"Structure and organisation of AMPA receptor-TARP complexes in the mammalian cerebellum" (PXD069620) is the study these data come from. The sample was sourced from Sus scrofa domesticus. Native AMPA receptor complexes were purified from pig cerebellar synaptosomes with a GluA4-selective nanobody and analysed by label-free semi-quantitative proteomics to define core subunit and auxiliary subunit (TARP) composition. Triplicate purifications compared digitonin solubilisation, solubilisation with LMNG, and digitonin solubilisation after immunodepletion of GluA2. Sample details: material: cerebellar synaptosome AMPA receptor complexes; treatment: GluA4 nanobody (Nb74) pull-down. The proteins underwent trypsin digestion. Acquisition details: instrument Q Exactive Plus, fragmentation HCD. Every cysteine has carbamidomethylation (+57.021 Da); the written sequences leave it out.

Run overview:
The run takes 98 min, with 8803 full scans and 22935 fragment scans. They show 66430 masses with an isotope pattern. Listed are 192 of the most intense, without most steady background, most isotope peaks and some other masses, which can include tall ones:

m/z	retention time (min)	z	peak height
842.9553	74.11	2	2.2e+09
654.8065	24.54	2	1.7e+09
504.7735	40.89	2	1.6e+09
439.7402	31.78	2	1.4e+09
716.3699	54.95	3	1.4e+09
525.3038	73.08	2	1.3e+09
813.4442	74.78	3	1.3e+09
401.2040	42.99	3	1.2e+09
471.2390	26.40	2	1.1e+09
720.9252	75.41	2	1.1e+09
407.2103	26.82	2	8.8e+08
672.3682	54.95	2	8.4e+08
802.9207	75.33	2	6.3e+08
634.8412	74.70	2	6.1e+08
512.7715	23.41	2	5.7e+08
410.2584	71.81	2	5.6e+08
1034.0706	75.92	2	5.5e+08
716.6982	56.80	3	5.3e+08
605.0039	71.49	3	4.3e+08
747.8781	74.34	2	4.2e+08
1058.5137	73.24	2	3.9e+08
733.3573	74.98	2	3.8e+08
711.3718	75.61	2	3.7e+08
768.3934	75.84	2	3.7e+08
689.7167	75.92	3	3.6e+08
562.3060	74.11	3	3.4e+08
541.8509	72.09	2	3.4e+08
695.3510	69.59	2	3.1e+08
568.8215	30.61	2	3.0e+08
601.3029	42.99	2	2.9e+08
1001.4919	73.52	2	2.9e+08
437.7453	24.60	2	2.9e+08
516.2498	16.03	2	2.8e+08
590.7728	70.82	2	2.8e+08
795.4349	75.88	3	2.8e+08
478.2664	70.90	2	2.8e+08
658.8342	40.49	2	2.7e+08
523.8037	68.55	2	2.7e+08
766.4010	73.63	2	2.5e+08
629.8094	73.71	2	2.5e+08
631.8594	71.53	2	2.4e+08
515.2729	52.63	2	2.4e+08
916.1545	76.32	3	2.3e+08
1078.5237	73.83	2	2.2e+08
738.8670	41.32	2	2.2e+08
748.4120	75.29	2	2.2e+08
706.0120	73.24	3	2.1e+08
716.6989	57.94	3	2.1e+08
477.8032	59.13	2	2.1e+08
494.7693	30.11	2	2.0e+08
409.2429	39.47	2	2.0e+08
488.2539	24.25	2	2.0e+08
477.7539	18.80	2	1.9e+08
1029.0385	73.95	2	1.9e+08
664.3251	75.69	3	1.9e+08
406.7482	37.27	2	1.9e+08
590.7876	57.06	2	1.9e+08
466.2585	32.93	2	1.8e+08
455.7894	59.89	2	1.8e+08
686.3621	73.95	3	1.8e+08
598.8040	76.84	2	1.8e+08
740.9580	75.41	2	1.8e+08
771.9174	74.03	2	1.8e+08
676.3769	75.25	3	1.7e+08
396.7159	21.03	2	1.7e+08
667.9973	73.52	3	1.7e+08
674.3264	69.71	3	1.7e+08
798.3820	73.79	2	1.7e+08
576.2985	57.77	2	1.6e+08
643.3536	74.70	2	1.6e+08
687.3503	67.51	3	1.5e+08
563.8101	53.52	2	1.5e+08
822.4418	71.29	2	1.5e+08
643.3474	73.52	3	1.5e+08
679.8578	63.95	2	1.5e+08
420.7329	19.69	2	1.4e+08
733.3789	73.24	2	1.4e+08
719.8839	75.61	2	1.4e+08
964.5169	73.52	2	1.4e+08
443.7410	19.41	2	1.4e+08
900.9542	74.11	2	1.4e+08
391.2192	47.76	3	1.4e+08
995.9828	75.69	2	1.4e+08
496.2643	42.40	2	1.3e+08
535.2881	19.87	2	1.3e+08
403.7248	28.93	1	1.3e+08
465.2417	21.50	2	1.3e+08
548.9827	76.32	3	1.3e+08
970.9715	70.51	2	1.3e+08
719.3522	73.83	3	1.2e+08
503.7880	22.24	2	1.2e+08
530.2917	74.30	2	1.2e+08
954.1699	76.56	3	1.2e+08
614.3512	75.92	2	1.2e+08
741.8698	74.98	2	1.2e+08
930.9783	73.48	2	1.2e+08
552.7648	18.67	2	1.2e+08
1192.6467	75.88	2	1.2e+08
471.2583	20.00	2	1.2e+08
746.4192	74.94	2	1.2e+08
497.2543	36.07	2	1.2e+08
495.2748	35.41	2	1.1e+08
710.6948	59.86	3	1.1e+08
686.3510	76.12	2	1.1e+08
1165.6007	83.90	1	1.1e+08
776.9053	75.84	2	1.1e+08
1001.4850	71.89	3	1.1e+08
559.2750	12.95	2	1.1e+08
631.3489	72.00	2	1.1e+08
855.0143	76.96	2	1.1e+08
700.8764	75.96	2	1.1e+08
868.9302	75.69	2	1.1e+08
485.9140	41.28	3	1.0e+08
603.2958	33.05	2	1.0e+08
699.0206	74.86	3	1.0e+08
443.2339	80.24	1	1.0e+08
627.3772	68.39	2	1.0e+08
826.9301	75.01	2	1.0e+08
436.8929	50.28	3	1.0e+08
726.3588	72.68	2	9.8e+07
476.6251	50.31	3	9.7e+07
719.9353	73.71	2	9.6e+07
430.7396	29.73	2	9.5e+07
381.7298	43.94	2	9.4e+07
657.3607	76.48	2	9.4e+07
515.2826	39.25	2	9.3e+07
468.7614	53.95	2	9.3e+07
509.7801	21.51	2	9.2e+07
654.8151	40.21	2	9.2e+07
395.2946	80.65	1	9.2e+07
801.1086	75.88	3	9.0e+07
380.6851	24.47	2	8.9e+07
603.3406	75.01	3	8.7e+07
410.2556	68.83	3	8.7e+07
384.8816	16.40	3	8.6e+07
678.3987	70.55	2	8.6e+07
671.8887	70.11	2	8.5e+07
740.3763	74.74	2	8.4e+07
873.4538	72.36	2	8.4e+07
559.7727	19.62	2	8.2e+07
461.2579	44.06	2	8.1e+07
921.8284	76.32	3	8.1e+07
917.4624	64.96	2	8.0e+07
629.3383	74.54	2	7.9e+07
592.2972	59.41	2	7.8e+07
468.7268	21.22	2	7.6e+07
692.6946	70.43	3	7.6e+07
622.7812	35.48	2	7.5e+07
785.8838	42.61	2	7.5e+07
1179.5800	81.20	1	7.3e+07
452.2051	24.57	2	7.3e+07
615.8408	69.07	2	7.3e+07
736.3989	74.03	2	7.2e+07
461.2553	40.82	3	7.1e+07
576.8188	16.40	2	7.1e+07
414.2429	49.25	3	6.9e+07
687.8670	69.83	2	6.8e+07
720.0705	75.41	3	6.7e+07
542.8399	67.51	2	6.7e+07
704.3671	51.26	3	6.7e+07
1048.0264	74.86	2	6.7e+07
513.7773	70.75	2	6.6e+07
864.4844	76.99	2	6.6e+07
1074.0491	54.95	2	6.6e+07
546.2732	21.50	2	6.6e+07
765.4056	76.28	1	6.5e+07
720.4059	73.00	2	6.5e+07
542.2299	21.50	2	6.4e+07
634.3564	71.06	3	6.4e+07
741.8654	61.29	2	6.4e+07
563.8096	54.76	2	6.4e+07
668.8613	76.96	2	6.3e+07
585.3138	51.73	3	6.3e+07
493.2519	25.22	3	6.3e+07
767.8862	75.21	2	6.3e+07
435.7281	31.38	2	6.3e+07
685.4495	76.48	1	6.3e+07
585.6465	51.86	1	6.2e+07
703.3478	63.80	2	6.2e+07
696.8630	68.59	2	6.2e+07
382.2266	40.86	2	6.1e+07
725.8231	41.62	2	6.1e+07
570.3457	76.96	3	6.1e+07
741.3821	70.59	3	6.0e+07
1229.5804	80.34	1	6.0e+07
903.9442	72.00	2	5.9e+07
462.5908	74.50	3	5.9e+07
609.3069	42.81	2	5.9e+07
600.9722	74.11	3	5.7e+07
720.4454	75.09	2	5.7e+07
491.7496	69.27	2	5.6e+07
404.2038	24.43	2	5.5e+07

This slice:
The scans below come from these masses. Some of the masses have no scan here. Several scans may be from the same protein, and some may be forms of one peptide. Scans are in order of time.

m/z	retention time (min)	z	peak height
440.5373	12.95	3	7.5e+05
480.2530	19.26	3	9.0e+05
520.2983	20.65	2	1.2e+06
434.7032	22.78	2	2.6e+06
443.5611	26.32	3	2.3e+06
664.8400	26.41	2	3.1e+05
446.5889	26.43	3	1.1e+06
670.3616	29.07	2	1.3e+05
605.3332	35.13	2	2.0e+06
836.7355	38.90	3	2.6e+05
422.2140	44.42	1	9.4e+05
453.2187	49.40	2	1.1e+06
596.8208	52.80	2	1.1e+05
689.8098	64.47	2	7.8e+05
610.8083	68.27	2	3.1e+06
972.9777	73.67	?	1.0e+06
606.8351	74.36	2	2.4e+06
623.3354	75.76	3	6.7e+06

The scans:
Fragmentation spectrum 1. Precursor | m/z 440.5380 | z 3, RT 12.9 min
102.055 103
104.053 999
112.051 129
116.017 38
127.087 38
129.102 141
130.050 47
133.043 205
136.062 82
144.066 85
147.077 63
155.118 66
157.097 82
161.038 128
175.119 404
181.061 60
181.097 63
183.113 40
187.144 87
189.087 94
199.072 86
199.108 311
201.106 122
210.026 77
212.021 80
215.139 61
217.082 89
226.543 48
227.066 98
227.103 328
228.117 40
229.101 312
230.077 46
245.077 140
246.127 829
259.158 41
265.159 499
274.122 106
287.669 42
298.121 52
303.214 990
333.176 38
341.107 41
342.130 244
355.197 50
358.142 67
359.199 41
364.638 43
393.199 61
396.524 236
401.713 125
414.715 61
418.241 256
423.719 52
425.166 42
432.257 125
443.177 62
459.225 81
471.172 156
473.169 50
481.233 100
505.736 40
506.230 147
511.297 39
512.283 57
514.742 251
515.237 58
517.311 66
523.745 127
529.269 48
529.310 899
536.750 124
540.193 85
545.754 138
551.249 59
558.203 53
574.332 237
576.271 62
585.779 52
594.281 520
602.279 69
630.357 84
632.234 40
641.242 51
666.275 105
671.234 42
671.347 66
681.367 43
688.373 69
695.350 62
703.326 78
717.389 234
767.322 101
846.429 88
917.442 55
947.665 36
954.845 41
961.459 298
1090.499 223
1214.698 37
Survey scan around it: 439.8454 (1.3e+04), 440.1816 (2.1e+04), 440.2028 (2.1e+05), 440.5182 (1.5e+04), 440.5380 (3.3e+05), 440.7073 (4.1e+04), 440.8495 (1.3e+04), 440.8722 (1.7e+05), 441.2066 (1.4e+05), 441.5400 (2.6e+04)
Matched peaks: 102.055 imm(E), 133.043 a_1, 175.119 y_1, 246.127 a_2, 259.158 y_4²⁺, 274.122 b_2, 287.669 y_5²⁺, 303.214 y_2, 393.199 y_7-NH3²⁺, 401.713 y_7²⁺, 418.241 y_3, 459.225 y_8²⁺, 514.742 y_9-H2O²⁺, 515.237 y_9-NH3²⁺, 517.311 y_4, 523.745 y_9²⁺, 574.332 y_5, 632.234 b_5, 671.347 y_6-NH3, 688.373 y_6, 917.442 y_8
First choice: CIEDNNGVDKR
Confidence: very high, 99%
Source protein: Amino acid transporter (SLC1A4, I3LAL2)

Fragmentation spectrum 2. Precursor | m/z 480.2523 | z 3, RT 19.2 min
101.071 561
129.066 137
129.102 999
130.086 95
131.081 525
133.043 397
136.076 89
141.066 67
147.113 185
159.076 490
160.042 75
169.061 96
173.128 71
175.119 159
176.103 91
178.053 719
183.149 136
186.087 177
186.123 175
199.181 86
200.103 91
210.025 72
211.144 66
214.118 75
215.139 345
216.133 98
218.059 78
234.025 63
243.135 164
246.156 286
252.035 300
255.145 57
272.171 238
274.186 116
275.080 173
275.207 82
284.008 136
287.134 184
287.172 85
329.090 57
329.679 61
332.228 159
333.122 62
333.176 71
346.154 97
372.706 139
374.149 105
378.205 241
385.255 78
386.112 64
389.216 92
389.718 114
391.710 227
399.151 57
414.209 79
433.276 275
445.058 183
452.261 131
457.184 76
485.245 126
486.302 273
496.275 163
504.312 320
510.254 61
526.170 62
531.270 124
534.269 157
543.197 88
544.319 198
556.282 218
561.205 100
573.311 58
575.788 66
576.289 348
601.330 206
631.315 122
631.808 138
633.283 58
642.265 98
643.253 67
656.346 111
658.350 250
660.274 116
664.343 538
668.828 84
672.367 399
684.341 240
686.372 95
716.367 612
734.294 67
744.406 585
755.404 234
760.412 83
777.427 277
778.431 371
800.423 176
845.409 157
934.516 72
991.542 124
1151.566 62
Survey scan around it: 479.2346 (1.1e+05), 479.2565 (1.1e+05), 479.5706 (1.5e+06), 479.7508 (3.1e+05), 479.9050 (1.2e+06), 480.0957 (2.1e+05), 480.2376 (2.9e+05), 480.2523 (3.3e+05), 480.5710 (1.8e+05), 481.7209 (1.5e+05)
Matched peaks: 101.071 imm(Q), 175.119 y_1, 246.156 y_2, 329.679 y_6²⁺, 378.205 y_7²⁺, 414.209 b_3, 485.245 b_4, 531.270 b_10-NH3²⁺, 556.282 b_5, 656.346 a_6, 658.350 y_6, 684.341 b_6, 755.404 y_7
First choice: RQEAAQPPISDAR
Confidence: high, 90%
Source protein: Wiskott-Aldrich syndrome protein family member (WASF3, A0A8D1AVR4)

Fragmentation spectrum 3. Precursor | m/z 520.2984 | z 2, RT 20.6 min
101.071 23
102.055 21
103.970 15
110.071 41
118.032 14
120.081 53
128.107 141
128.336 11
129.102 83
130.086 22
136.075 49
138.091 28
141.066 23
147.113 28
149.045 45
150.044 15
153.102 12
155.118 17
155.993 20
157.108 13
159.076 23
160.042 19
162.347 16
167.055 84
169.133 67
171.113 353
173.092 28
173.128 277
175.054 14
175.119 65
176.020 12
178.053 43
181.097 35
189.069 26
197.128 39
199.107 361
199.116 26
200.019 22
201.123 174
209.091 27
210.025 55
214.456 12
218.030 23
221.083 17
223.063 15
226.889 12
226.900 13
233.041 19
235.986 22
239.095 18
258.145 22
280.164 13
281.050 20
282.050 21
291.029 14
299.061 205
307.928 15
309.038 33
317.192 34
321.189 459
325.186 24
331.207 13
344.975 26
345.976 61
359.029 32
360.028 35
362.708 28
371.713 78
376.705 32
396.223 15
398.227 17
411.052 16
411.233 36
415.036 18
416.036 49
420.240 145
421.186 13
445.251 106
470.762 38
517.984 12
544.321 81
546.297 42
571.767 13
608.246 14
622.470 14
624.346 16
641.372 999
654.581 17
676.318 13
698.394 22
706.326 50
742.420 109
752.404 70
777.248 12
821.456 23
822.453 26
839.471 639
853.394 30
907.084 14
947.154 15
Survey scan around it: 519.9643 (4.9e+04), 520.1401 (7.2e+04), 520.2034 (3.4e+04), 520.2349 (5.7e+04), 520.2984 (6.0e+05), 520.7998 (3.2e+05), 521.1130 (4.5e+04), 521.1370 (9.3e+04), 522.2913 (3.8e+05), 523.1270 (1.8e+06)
Matched peaks: 101.071 imm(Q), 157.108 y_1-H2O, 169.133 internal-PV-CO, 171.113 internal-TP-CO, 173.128 a_2, 175.119 y_1, 181.097 internal-TP-H2O, 197.128 internal-PV, 199.107 internal-TP, 201.123 b_2, 280.164 b_3-H2O, 317.192 y_3, 321.189 y_6²⁺, 325.186 internal-PVQ, 362.708 y_7-H2O²⁺, 371.713 y_7²⁺, 396.223 internal-PVQA, 411.233 y_8-H2O²⁺, 420.240 y_8²⁺, 445.251 y_4, 470.762 y_9²⁺, 544.321 y_5, 624.346 y_6-NH3, 641.372 y_6, 742.420 y_7, 821.456 y_8-H2O, 822.453 y_8-NH3, 839.471 y_8
First choice: VTPTPVQAAR
Confidence: very high, 99%
Source protein: Palmitoyl thioesterase CPT1C (A0A480JSZ4)

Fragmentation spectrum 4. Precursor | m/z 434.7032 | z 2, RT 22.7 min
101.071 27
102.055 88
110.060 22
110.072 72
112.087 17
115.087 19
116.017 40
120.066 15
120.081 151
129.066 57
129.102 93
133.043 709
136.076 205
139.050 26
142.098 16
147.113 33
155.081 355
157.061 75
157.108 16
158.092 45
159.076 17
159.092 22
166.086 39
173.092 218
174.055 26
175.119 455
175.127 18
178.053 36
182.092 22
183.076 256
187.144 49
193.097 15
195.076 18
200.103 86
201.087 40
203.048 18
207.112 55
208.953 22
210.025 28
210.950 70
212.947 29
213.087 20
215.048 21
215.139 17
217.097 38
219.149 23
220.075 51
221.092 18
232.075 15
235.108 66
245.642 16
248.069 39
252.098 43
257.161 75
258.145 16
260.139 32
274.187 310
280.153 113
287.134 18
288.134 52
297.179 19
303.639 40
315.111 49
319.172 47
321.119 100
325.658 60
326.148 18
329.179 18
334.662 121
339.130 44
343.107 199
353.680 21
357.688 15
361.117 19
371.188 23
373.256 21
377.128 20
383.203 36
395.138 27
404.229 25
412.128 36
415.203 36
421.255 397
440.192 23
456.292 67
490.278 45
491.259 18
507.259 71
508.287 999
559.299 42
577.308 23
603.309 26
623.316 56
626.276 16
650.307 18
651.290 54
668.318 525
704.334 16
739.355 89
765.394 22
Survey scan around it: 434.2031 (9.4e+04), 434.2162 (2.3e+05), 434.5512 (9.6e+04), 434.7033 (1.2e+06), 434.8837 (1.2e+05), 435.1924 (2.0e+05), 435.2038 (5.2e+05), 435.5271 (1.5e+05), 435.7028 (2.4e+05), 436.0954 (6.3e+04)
Matched peaks: 102.055 a_1, 112.087 imm(R-NH3), 120.081 imm(F), 133.043 imm(C(cam)), 157.108 y_1-H2O, 158.092 y_1-NH3, 173.092 a_2, 175.119 y_1, 183.076 b_2-H2O, 201.087 b_2, 207.112 internal-SF-CO, 217.097 internal-SF-H2O, 220.075 internal-CS-CO, 232.075 internal-AC, 235.108 internal-SF, 245.642 y_4-H2O²⁺, 248.069 internal-CS, 257.161 y_2-NH3, 274.187 y_2, 325.658 y_5-H2O²⁺, 326.148 y_5-NH3²⁺, 334.662 y_5²⁺, 343.107 b_3-H2O, 361.117 b_3, 377.128 internal-CSF-H2O, 395.138 internal-CSF, 404.229 y_3-NH3, 421.255 y_3, 490.278 y_4-H2O, 491.259 y_4-NH3, 508.287 y_4, 650.307 y_5-H2O, 651.290 y_5-NH3, 668.318 y_5, 739.355 y_6
First choice: EACSFVR
Confidence: very high, 99%
Source protein: Palmitoyl thioesterase CPT1C (A0A480JSZ4)

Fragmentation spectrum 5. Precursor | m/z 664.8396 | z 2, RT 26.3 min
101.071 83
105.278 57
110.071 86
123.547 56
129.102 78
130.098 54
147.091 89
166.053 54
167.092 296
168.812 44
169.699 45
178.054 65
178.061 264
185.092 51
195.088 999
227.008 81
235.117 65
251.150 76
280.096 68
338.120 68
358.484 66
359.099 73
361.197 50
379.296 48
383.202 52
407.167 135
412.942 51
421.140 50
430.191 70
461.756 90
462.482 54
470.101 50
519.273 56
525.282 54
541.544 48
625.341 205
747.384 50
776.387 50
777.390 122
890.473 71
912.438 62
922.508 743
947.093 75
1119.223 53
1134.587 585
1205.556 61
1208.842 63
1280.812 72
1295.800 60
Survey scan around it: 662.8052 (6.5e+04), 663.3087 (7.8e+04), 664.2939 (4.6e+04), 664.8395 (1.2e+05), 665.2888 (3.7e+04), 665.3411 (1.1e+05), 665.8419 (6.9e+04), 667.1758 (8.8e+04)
Matched peaks: 101.071 imm(Q), 110.071 imm(H), 167.092 a_2, 185.092 internal-PS, 195.088 b_2, 235.117 internal-HP, 361.197 y_6-NH3²⁺, 383.202 y_3-NH3, 407.167 b_4, 461.756 y_8²⁺, 519.273 y_9²⁺, 625.341 y_5, 922.508 y_8, 1134.587 y_10
First choice: GHPDPSLPQPQR
Confidence: high, 90%
Source protein: Palmitoyl thioesterase CPT1C (A0A480JSZ4)

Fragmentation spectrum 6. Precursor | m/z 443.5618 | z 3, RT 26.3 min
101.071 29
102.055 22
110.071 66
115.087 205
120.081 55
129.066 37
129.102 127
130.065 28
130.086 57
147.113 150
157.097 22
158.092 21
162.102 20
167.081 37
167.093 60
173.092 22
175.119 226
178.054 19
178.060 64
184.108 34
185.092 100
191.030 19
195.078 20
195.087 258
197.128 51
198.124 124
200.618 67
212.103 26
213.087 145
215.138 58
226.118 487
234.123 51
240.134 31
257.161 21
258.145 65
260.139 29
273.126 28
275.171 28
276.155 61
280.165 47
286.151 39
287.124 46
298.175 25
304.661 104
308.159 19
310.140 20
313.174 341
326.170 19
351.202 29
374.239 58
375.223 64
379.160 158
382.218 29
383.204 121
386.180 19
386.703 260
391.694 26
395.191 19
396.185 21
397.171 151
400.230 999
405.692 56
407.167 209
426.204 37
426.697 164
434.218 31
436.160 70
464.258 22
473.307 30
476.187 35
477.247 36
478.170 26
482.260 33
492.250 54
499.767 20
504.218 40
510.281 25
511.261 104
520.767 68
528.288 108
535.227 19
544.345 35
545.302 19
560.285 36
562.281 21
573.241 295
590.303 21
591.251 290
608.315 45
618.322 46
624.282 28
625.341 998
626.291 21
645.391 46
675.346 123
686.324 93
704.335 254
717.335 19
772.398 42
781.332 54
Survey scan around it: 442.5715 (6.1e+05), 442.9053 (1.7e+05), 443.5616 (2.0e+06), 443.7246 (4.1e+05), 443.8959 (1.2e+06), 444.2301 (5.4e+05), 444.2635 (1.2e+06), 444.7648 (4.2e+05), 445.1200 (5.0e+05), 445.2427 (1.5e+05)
The same neutral mass as scan 5, in a different charge state and at about the same time. Recurring here: that scan's b_2, b_4 and y_5.
Matched peaks: 101.071 imm(Q), 110.071 imm(H), 157.097 internal-PS-CO, 158.092 y_1-NH3, 167.081 internal-PS-H2O, 167.093 a_2, 175.119 y_1, 185.092 internal-PS, 195.087 b_2, 198.124 internal-PQ-CO, 200.618 y_3²⁺, 213.087 internal-PD, 226.118 internal-PQ, 280.165 internal-PSL-H2O, 286.151 y_2-NH3, 287.124 b_6-H2O²⁺, 298.175 internal-PSL, 304.661 y_5-NH3²⁺, 310.140 internal-PDP, 313.174 y_5²⁺, 382.218 y_3-H2O, 383.204 y_3-NH3, 397.171 internal-PDPS, 400.230 y_3, 407.167 b_4, 504.218 b_5, 510.281 y_4-H2O, 511.261 y_4-NH3, 528.288 y_4, 573.241 b_6-H2O, 591.251 b_6, 608.315 y_5-NH3, 625.341 y_5, 686.324 b_7-H2O, 704.335 b_7
First choice: GHPDPSLPQPQR
Confidence: very high, 99%
Source protein: Palmitoyl thioesterase CPT1C (A0A480JSZ4)

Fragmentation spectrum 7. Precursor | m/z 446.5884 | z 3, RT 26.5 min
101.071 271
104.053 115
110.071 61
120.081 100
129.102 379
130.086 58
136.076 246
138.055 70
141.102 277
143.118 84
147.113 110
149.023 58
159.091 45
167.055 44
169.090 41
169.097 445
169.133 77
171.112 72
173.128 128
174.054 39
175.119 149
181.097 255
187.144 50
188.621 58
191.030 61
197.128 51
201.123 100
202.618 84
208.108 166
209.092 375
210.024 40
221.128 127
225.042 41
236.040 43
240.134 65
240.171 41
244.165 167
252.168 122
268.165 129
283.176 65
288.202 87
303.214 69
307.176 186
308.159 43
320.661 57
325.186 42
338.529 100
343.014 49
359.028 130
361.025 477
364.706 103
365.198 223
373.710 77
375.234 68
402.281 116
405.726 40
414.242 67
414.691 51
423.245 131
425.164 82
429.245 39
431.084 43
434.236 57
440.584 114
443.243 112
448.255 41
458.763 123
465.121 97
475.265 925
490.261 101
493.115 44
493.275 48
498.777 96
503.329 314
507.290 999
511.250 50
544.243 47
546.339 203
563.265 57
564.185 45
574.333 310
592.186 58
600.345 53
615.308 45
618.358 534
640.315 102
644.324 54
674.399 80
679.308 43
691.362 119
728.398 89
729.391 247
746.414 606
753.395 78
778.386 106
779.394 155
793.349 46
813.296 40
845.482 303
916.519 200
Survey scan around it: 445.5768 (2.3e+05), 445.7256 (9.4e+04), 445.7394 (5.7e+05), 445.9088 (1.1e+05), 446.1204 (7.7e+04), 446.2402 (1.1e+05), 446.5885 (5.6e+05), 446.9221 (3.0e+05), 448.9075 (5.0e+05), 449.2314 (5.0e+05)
Matched peaks: 101.071 a_1, 129.102 y_1-H2O, 130.086 y_1-NH3, 141.102 internal-PA-CO, 143.118 internal-AV-CO, 147.113 y_1, 169.097 internal-PA, 169.133 internal-PV-CO, 171.112 internal-AV, 173.128 internal-TV-CO, 197.128 internal-PV, 201.123 internal-TV, 208.108 b_2-H2O, 209.092 b_2-NH3, 252.168 y_4²⁺, 268.165 internal-VPA, 303.214 y_2, 307.176 b_3-H2O, 308.159 b_3-NH3, 325.186 b_3, 338.529 y_9³⁺, 364.706 y_6-H2O²⁺, 365.198 y_6-NH3²⁺, 373.710 y_6²⁺, 402.281 y_3, 414.242 y_7-H2O²⁺, 423.245 y_7²⁺, 440.584 precursor-H2O³⁺, 458.763 y_8²⁺, 475.265 b_5-H2O, 493.275 b_5, 498.777 y_9-NH3²⁺, 503.329 y_4, 507.290 y_9²⁺, 511.250 internal-PAVQD, 574.333 b_6-H2O, 600.345 y_5-H2O, 618.358 y_5, 728.398 y_6-H2O, 729.391 y_6-NH3, 746.414 y_6, 845.482 y_7, 916.519 y_8
First choice: QPVPAVQDTVRK
Confidence: very high, 99%
Source protein: Palmitoyl thioesterase CPT1C (A0A480JSZ4)

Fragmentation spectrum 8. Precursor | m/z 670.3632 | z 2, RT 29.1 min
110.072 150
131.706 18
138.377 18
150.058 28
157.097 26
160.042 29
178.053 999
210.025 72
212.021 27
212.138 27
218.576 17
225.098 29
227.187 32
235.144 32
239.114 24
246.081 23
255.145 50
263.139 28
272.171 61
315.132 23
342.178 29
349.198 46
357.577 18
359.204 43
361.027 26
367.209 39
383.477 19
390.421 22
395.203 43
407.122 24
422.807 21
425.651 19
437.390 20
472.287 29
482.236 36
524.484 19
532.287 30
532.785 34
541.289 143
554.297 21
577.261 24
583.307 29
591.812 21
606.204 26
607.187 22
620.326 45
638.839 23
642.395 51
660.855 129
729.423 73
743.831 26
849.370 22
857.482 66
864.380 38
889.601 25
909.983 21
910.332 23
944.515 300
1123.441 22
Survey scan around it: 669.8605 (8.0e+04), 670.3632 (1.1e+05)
Matched peaks: 110.072 imm(H), 157.097 b_2, 225.098 internal-HS, 239.114 internal-TH, 255.145 y_2-NH3, 272.171 y_2, 342.178 y_3-NH3, 359.204 y_3, 367.209 a_4, 395.203 b_4, 472.287 y_4, 482.236 b_5, 532.287 y_10-H2O²⁺, 532.785 y_10-NH3²⁺, 541.289 y_10²⁺, 583.307 y_11-NH3²⁺, 591.812 y_11²⁺, 620.326 y_12²⁺, 642.395 y_6, 660.855 precursor-H2O²⁺, 729.423 y_7, 857.482 y_8, 944.515 y_9
First choice: VGTHSQSGLLSPR as its M+1 isotope
Confidence: very high, 99%
Source protein: Palmitoyl thioesterase CPT1C (A0A480JSZ4)

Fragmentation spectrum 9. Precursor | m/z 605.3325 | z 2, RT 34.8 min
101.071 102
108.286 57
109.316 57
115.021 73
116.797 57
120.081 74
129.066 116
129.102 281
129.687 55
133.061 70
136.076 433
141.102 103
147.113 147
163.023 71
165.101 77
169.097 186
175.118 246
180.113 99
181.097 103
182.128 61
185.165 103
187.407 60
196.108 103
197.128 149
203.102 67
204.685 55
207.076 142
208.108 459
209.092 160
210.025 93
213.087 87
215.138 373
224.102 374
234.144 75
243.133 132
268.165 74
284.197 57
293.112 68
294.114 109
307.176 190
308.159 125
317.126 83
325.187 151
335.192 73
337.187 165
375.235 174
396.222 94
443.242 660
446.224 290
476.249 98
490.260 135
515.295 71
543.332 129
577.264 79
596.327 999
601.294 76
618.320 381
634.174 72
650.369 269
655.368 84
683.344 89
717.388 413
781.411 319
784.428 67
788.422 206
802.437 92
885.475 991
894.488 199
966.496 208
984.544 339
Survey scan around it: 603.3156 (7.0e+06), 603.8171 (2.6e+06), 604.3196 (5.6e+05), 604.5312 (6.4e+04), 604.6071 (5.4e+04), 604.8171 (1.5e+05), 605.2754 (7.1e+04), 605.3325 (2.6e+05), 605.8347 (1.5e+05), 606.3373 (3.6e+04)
Against scan 7, this peptide measures about 128.09 Da lighter. The peaks in common include that scan's b_3. Shifted by that mass: scan 7's y_2 to 175.118 (y_1 here), y_4 to 375.235 (y_3 here), y_5 to 490.260 (y_4 here), y_6 to 618.320 (y_5 here), y_7 to 717.388 (y_6 here).
Matched peaks: 101.071 a_1, 141.102 internal-PA-CO, 169.097 internal-PA, 175.118 y_1, 197.128 internal-PV, 208.108 b_2-H2O, 209.092 b_2-NH3, 268.165 internal-VPA, 307.176 b_3-H2O, 308.159 b_3-NH3, 325.187 b_3, 375.235 y_3, 396.222 internal-PAVQ, 443.242 y_8²⁺, 476.249 b_5-NH3, 490.260 y_4, 596.327 precursor-H2O²⁺, 601.294 y_5-NH3, 618.320 y_5, 717.388 y_6, 788.422 y_7, 885.475 y_8, 984.544 y_9
First choice: QPVPAVQDTVR
Confidence: very high, 99%
Source protein: Palmitoyl thioesterase CPT1C (A0A480JSZ4)

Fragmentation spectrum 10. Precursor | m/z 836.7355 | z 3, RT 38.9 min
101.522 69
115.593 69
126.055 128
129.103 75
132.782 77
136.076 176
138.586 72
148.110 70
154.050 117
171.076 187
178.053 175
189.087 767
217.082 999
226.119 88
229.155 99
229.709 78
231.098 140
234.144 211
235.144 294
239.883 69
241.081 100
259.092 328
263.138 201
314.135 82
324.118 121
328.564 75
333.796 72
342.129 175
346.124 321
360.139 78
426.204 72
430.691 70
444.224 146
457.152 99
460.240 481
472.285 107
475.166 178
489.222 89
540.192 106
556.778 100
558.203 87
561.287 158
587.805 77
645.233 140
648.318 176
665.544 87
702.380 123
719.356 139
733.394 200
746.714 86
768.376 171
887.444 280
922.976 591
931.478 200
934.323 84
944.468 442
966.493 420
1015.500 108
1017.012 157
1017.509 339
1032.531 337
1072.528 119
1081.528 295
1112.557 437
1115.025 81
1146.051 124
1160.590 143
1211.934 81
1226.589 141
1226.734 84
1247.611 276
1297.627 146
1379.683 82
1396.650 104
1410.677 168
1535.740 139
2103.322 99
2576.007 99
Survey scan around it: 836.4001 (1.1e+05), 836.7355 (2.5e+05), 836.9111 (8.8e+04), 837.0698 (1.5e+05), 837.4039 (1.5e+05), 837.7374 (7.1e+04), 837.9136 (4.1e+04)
Matched peaks: 129.103 y_1-H2O, 189.087 a_2, 217.082 b_2, 226.119 internal-PAG, 231.098 internal-ET, 234.144 y_2, 241.081 internal-EE-H2O, 259.092 internal-EE, 314.135 internal-PES, 342.129 internal-EET-H2O, 346.124 b_3, 360.139 internal-EET, 444.224 y_9²⁺, 457.152 b_4-H2O, 460.240 y_4, 475.166 b_4, 556.778 y_12²⁺, 558.203 b_5-H2O, 561.287 y_5, 645.233 b_6-H2O, 648.318 y_6, 719.356 y_7, 768.376 y_16²⁺, 887.444 y_9, 922.976 y_19²⁺, 944.468 y_10, 966.493 y_20²⁺, 1015.500 y_11, 1017.012 y_21²⁺, 1017.509 y_21²⁺ M+1, 1072.528 y_22-H2O²⁺, 1081.528 y_22²⁺, 1112.557 y_12, 1146.051 y_23²⁺, 1226.589 y_13, 1297.627 y_14, 1535.740 y_16
First choice: SEEETSPLVTHANPAGPAASTPESK as its M+1 isotope
Confidence: very high, 99%
Source protein: Amino acid transporter (SLC1A4, I3LAL2)

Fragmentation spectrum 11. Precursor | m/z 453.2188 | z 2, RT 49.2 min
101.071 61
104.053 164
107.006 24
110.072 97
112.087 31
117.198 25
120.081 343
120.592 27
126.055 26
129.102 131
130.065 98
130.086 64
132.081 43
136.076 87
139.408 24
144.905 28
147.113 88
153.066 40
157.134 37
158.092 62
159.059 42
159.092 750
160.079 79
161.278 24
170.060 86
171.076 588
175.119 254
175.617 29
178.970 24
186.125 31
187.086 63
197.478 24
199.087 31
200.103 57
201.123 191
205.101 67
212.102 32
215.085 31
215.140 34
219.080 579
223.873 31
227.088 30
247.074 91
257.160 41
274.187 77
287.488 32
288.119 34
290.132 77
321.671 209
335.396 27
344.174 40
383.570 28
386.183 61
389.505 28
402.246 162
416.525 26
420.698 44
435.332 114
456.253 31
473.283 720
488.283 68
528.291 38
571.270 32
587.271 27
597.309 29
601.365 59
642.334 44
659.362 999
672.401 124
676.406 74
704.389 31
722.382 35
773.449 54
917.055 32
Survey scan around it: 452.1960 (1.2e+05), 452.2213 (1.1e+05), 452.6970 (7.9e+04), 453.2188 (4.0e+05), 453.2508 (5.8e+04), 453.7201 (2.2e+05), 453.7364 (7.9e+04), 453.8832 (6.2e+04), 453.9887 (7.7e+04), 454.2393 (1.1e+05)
Matched peaks: 101.071 imm(Q), 104.053 imm(M), 112.087 imm(R-NH3), 158.092 y_1-NH3, 159.092 imm(W), 175.119 y_1, 200.103 internal-AQ, 219.080 a_2, 247.074 b_2, 257.160 y_2-NH3, 274.187 y_2, 321.671 y_5-NH3²⁺, 386.183 internal-WAQ, 402.246 y_3, 456.253 y_4-NH3, 473.283 y_4, 642.334 y_5-NH3, 659.362 y_5
First choice: DMWAQVR
Confidence: very high, 99%
Source protein: Palmitoyl thioesterase CPT1C (A0A480JSZ4)

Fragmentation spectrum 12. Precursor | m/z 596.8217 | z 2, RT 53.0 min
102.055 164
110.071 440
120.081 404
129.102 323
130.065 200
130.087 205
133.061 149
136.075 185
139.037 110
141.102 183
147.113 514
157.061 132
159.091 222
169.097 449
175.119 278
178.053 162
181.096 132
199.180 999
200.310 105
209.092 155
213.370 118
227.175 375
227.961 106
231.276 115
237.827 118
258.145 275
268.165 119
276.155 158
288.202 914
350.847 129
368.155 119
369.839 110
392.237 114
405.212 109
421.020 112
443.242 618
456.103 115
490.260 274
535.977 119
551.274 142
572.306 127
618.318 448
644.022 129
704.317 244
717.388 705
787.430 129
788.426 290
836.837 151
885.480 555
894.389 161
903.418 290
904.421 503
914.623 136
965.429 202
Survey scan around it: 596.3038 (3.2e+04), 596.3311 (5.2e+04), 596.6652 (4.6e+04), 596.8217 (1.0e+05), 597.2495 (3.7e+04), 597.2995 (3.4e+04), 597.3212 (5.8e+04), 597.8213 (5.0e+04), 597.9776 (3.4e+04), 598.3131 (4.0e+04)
Compared with scan 9, this peptide measures about 17.02 Da lighter. Shared peaks include scan 9's y_1, y_4, y_5, y_6, y_7, y_8 and y_8²⁺.
Matched peaks: 175.119 y_1, 181.096 a_2, 209.092 b_2, 268.165 internal-VPA, 405.212 b_4, 443.242 y_8²⁺, 490.260 y_4, 618.318 y_5, 717.388 y_6, 788.426 y_7, 885.480 y_8
First choice: (-17.03)-QPVPAVQDTVR
Confidence: very high, 99%
Source protein: Palmitoyl thioesterase CPT1C (A0A480JSZ4)

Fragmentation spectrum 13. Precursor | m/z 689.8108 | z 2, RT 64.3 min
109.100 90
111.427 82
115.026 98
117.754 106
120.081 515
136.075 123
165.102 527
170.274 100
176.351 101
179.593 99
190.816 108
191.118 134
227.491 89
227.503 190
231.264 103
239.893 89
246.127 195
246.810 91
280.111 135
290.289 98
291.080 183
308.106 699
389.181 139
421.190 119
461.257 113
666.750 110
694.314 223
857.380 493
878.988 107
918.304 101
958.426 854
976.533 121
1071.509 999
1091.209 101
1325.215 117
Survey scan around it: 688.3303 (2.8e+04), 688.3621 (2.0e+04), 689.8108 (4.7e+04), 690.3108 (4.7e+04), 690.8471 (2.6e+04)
Matched peaks: 120.081 imm(F), 136.075 imm(Y), 280.111 a_2, 308.106 b_2, 421.190 b_3, 694.314 y_6, 857.380 y_7, 958.426 y_8, 1071.509 y_9
First choice: FCLTYESAMTR
Confidence: moderate, 65%
Also possible: FCLTYEASMTR - very low, 25%
Source protein: Palmitoyl thioesterase CPT1C (A0A480JSZ4), if the peptide is right

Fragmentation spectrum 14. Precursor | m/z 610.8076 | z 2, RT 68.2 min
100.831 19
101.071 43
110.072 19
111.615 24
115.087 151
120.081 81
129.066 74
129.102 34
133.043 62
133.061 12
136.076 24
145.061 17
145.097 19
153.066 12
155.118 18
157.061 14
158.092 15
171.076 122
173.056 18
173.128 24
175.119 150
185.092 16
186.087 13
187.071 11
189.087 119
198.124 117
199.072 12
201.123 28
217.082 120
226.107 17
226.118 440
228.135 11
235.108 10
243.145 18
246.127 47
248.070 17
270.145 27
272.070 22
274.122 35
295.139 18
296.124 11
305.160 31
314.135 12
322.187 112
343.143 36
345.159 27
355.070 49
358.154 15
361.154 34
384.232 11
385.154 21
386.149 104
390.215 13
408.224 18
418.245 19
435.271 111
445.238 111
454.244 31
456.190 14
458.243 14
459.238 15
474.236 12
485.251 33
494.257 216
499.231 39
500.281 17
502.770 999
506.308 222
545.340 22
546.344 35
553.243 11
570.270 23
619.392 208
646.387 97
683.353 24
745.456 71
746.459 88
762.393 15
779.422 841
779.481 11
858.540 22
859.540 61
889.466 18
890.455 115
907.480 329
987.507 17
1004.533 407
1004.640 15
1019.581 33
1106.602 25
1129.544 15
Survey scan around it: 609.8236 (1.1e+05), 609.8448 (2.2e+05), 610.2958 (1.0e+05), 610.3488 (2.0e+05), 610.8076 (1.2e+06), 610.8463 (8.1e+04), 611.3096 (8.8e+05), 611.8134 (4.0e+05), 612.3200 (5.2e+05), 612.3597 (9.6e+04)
Matched peaks: 101.071 imm(Q), 120.081 imm(F), 133.043 imm(C(cam)), 158.092 y_1-NH3, 175.119 y_1, 189.087 a_2, 198.124 internal-PQ-CO, 199.072 b_2-H2O, 217.082 b_2, 226.118 internal-PQ, 246.127 internal-CL-CO, 274.122 internal-CL, 296.124 b_3-H2O, 305.160 y_2-NH3, 314.135 b_3, 322.187 y_2, 345.159 internal-CLA, 386.149 internal-PQC, 390.215 y_6²⁺, 418.245 y_3-NH3, 435.271 y_3, 454.244 y_7²⁺, 458.243 internal-CLAL, 494.257 y_8-NH3²⁺, 499.231 internal-PQCL, 502.770 y_8²⁺, 506.308 y_4, 570.270 internal-PQCLA, 619.392 y_5, 683.353 internal-PQCLAL, 762.393 y_6-NH3, 779.422 y_6, 890.455 y_7-NH3, 907.480 y_7, 987.507 y_8-NH3, 1004.533 y_8
First choice: TDPQCLALFR
Confidence: very high, 99%
Source protein: Palmitoyl thioesterase CPT1C (A0A480JSZ4)

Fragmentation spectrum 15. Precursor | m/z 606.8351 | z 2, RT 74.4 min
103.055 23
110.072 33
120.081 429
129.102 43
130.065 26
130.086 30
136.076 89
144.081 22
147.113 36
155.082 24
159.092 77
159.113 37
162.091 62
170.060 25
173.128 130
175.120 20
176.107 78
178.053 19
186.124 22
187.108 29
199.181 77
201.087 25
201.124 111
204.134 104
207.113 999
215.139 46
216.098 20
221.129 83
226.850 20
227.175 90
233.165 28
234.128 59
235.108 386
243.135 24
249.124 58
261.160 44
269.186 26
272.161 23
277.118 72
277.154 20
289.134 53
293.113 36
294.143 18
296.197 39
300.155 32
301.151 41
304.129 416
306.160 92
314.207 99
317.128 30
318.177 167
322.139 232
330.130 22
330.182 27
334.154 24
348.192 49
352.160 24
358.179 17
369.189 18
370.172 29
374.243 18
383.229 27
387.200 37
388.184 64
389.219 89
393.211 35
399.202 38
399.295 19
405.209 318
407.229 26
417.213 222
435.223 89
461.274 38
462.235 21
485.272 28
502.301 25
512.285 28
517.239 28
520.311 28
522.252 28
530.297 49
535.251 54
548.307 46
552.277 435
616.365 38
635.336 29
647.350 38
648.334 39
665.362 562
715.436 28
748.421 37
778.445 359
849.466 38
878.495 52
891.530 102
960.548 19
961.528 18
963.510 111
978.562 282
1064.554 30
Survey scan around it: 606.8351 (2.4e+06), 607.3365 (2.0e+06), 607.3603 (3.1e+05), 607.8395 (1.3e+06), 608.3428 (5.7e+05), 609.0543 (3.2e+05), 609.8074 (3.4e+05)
Matched peaks: 120.081 imm(F), 129.102 y_1-H2O, 130.086 y_1-NH3, 147.113 y_1, 173.128 internal-SL-CO, 186.124 y_2-H2O, 187.108 y_2-NH3, 199.181 internal-LI-CO, 201.124 internal-SL, 204.134 y_2, 207.113 a_2, 227.175 internal-LI, 233.165 internal-IF-CO, 235.108 b_2, 261.160 internal-IF, 294.143 a_3, 296.197 internal-SLI-H2O, 301.151 y_3-NH3, 304.129 b_3-H2O, 314.207 internal-SLI, 318.177 y_3, 322.139 b_3, 330.182 internal-FSL-H2O, 348.192 internal-FSL, 374.243 internal-IIF, 387.200 y_4-H2O, 388.184 y_4-NH3, 405.209 y_4, 407.229 a_4, 417.213 b_4-H2O, 435.223 b_4, 461.274 internal-FSLI, 462.235 internal-IFSN, 520.311 a_5, 530.297 b_5-H2O, 535.251 y_5-NH3, 548.307 b_5, 552.277 y_5, 647.350 y_6-H2O, 648.334 y_6-NH3, 665.362 y_6, 778.445 y_7, 891.530 y_8, 960.548 y_9-H2O, 961.528 y_9-NH3, 978.562 y_9
First choice: SFSLIIFSNGK
Confidence: very high, 99%
Source protein: Palmitoyl thioesterase CPT1C (A0A480JSZ4)

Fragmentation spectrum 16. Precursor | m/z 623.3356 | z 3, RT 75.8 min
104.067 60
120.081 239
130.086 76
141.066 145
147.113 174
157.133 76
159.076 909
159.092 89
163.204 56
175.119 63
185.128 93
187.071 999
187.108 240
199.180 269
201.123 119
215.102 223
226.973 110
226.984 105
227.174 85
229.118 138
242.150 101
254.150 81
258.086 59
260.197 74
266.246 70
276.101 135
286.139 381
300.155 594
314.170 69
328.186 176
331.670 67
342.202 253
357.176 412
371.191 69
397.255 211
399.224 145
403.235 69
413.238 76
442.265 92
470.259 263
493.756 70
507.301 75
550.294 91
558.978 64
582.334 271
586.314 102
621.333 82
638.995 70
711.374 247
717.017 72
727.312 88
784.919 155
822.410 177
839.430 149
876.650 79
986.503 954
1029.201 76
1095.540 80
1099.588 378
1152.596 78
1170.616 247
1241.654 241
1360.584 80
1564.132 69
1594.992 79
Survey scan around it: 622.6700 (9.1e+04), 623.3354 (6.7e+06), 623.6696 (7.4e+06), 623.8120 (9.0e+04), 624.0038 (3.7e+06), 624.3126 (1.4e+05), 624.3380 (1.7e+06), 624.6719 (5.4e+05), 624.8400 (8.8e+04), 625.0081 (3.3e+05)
Matched peaks: 120.081 imm(F), 130.086 y_1-NH3, 147.113 y_1, 157.133 internal-AL-CO, 159.076 a_2, 185.128 internal-AL, 187.071 b_2, 187.108 internal-DV-CO, 199.180 internal-LL-CO, 201.123 internal-LD-CO, 215.102 internal-DV, 227.174 internal-LL, 229.118 internal-LD, 242.150 internal-VAA, 260.197 y_2, 286.139 internal-DVA, 300.155 b_3, 328.186 internal-LDV, 342.202 internal-LLD, 357.176 internal-DVAA, 397.255 y_3, 399.224 internal-LDVA, 403.235 internal-AALF, 413.238 b_4, 493.756 y_8²⁺, 507.301 y_4-H2O, 550.294 y_9²⁺, 582.334 y_5, 621.333 y_11²⁺, 711.374 y_6, 784.919 y_14²⁺, 822.410 y_7-NH3, 839.430 y_7, 986.503 y_8, 1099.588 y_9, 1152.596 y_10-H2O, 1170.616 y_10, 1241.654 y_11
First choice: DALLDVAALFQEGQHLK
Confidence: very high, 99%
Source protein: Palmitoyl thioesterase CPT1C (A0A480JSZ4)

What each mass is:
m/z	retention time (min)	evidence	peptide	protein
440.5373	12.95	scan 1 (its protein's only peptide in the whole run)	CIEDNNGVDKR	SLC1A4 (rests on one peptide)
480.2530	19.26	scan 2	RQEAAQPPISDAR	WASF3
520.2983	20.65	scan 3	VTPTPVQAAR	Palmitoyl thioesterase CPT1C (A0A480JSZ4)
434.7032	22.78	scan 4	EACSFVR	Palmitoyl thioesterase CPT1C (A0A480JSZ4)
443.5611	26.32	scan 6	GHPDPSLPQPQR	Palmitoyl thioesterase CPT1C (A0A480JSZ4)
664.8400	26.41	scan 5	GHPDPSLPQPQR	Palmitoyl thioesterase CPT1C (A0A480JSZ4)
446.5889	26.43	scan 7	QPVPAVQDTVRK	Palmitoyl thioesterase CPT1C (A0A480JSZ4)
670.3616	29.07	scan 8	VGTHSQSGLLSPR as its M+1 isotope	Palmitoyl thioesterase CPT1C (A0A480JSZ4)
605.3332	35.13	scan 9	QPVPAVQDTVR	Palmitoyl thioesterase CPT1C (A0A480JSZ4)
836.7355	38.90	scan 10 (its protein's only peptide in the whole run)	SEEETSPLVTHANPAGPAASTPESK as its M+1 isotope	SLC1A4 (rests on one peptide)
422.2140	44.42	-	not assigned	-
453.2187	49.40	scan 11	DMWAQVR	Palmitoyl thioesterase CPT1C (A0A480JSZ4)
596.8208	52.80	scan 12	(-17.03)-QPVPAVQDTVR	Palmitoyl thioesterase CPT1C (A0A480JSZ4)
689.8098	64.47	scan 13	FCLTYESAMTR (uncertain)	Palmitoyl thioesterase CPT1C (A0A480JSZ4), if the peptide is right
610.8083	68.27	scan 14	TDPQCLALFR	Palmitoyl thioesterase CPT1C (A0A480JSZ4)
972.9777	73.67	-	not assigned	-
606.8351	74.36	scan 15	SFSLIIFSNGK	Palmitoyl thioesterase CPT1C (A0A480JSZ4)
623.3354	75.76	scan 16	DALLDVAALFQEGQHLK	Palmitoyl thioesterase CPT1C (A0A480JSZ4)

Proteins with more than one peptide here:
- Scans 1 and 10: 2 peptides of Amino acid transporter (SLC1A4, I3LAL2). These scans cover residues 355-365 and 502-526 of its 530 residues.
- Scans 3, 4, 5, 6, 7, 8, 9, 11, 12, 14, 15 and 16: 10 peptides of Palmitoyl thioesterase CPT1C (A0A480JSZ4). These scans cover residues 174-185, 262-271, 344-356, 388-394, 460-470, 510-521, 615-621, 629-638 and 760-776 of its 779 residues. Scan 13 may belong here too.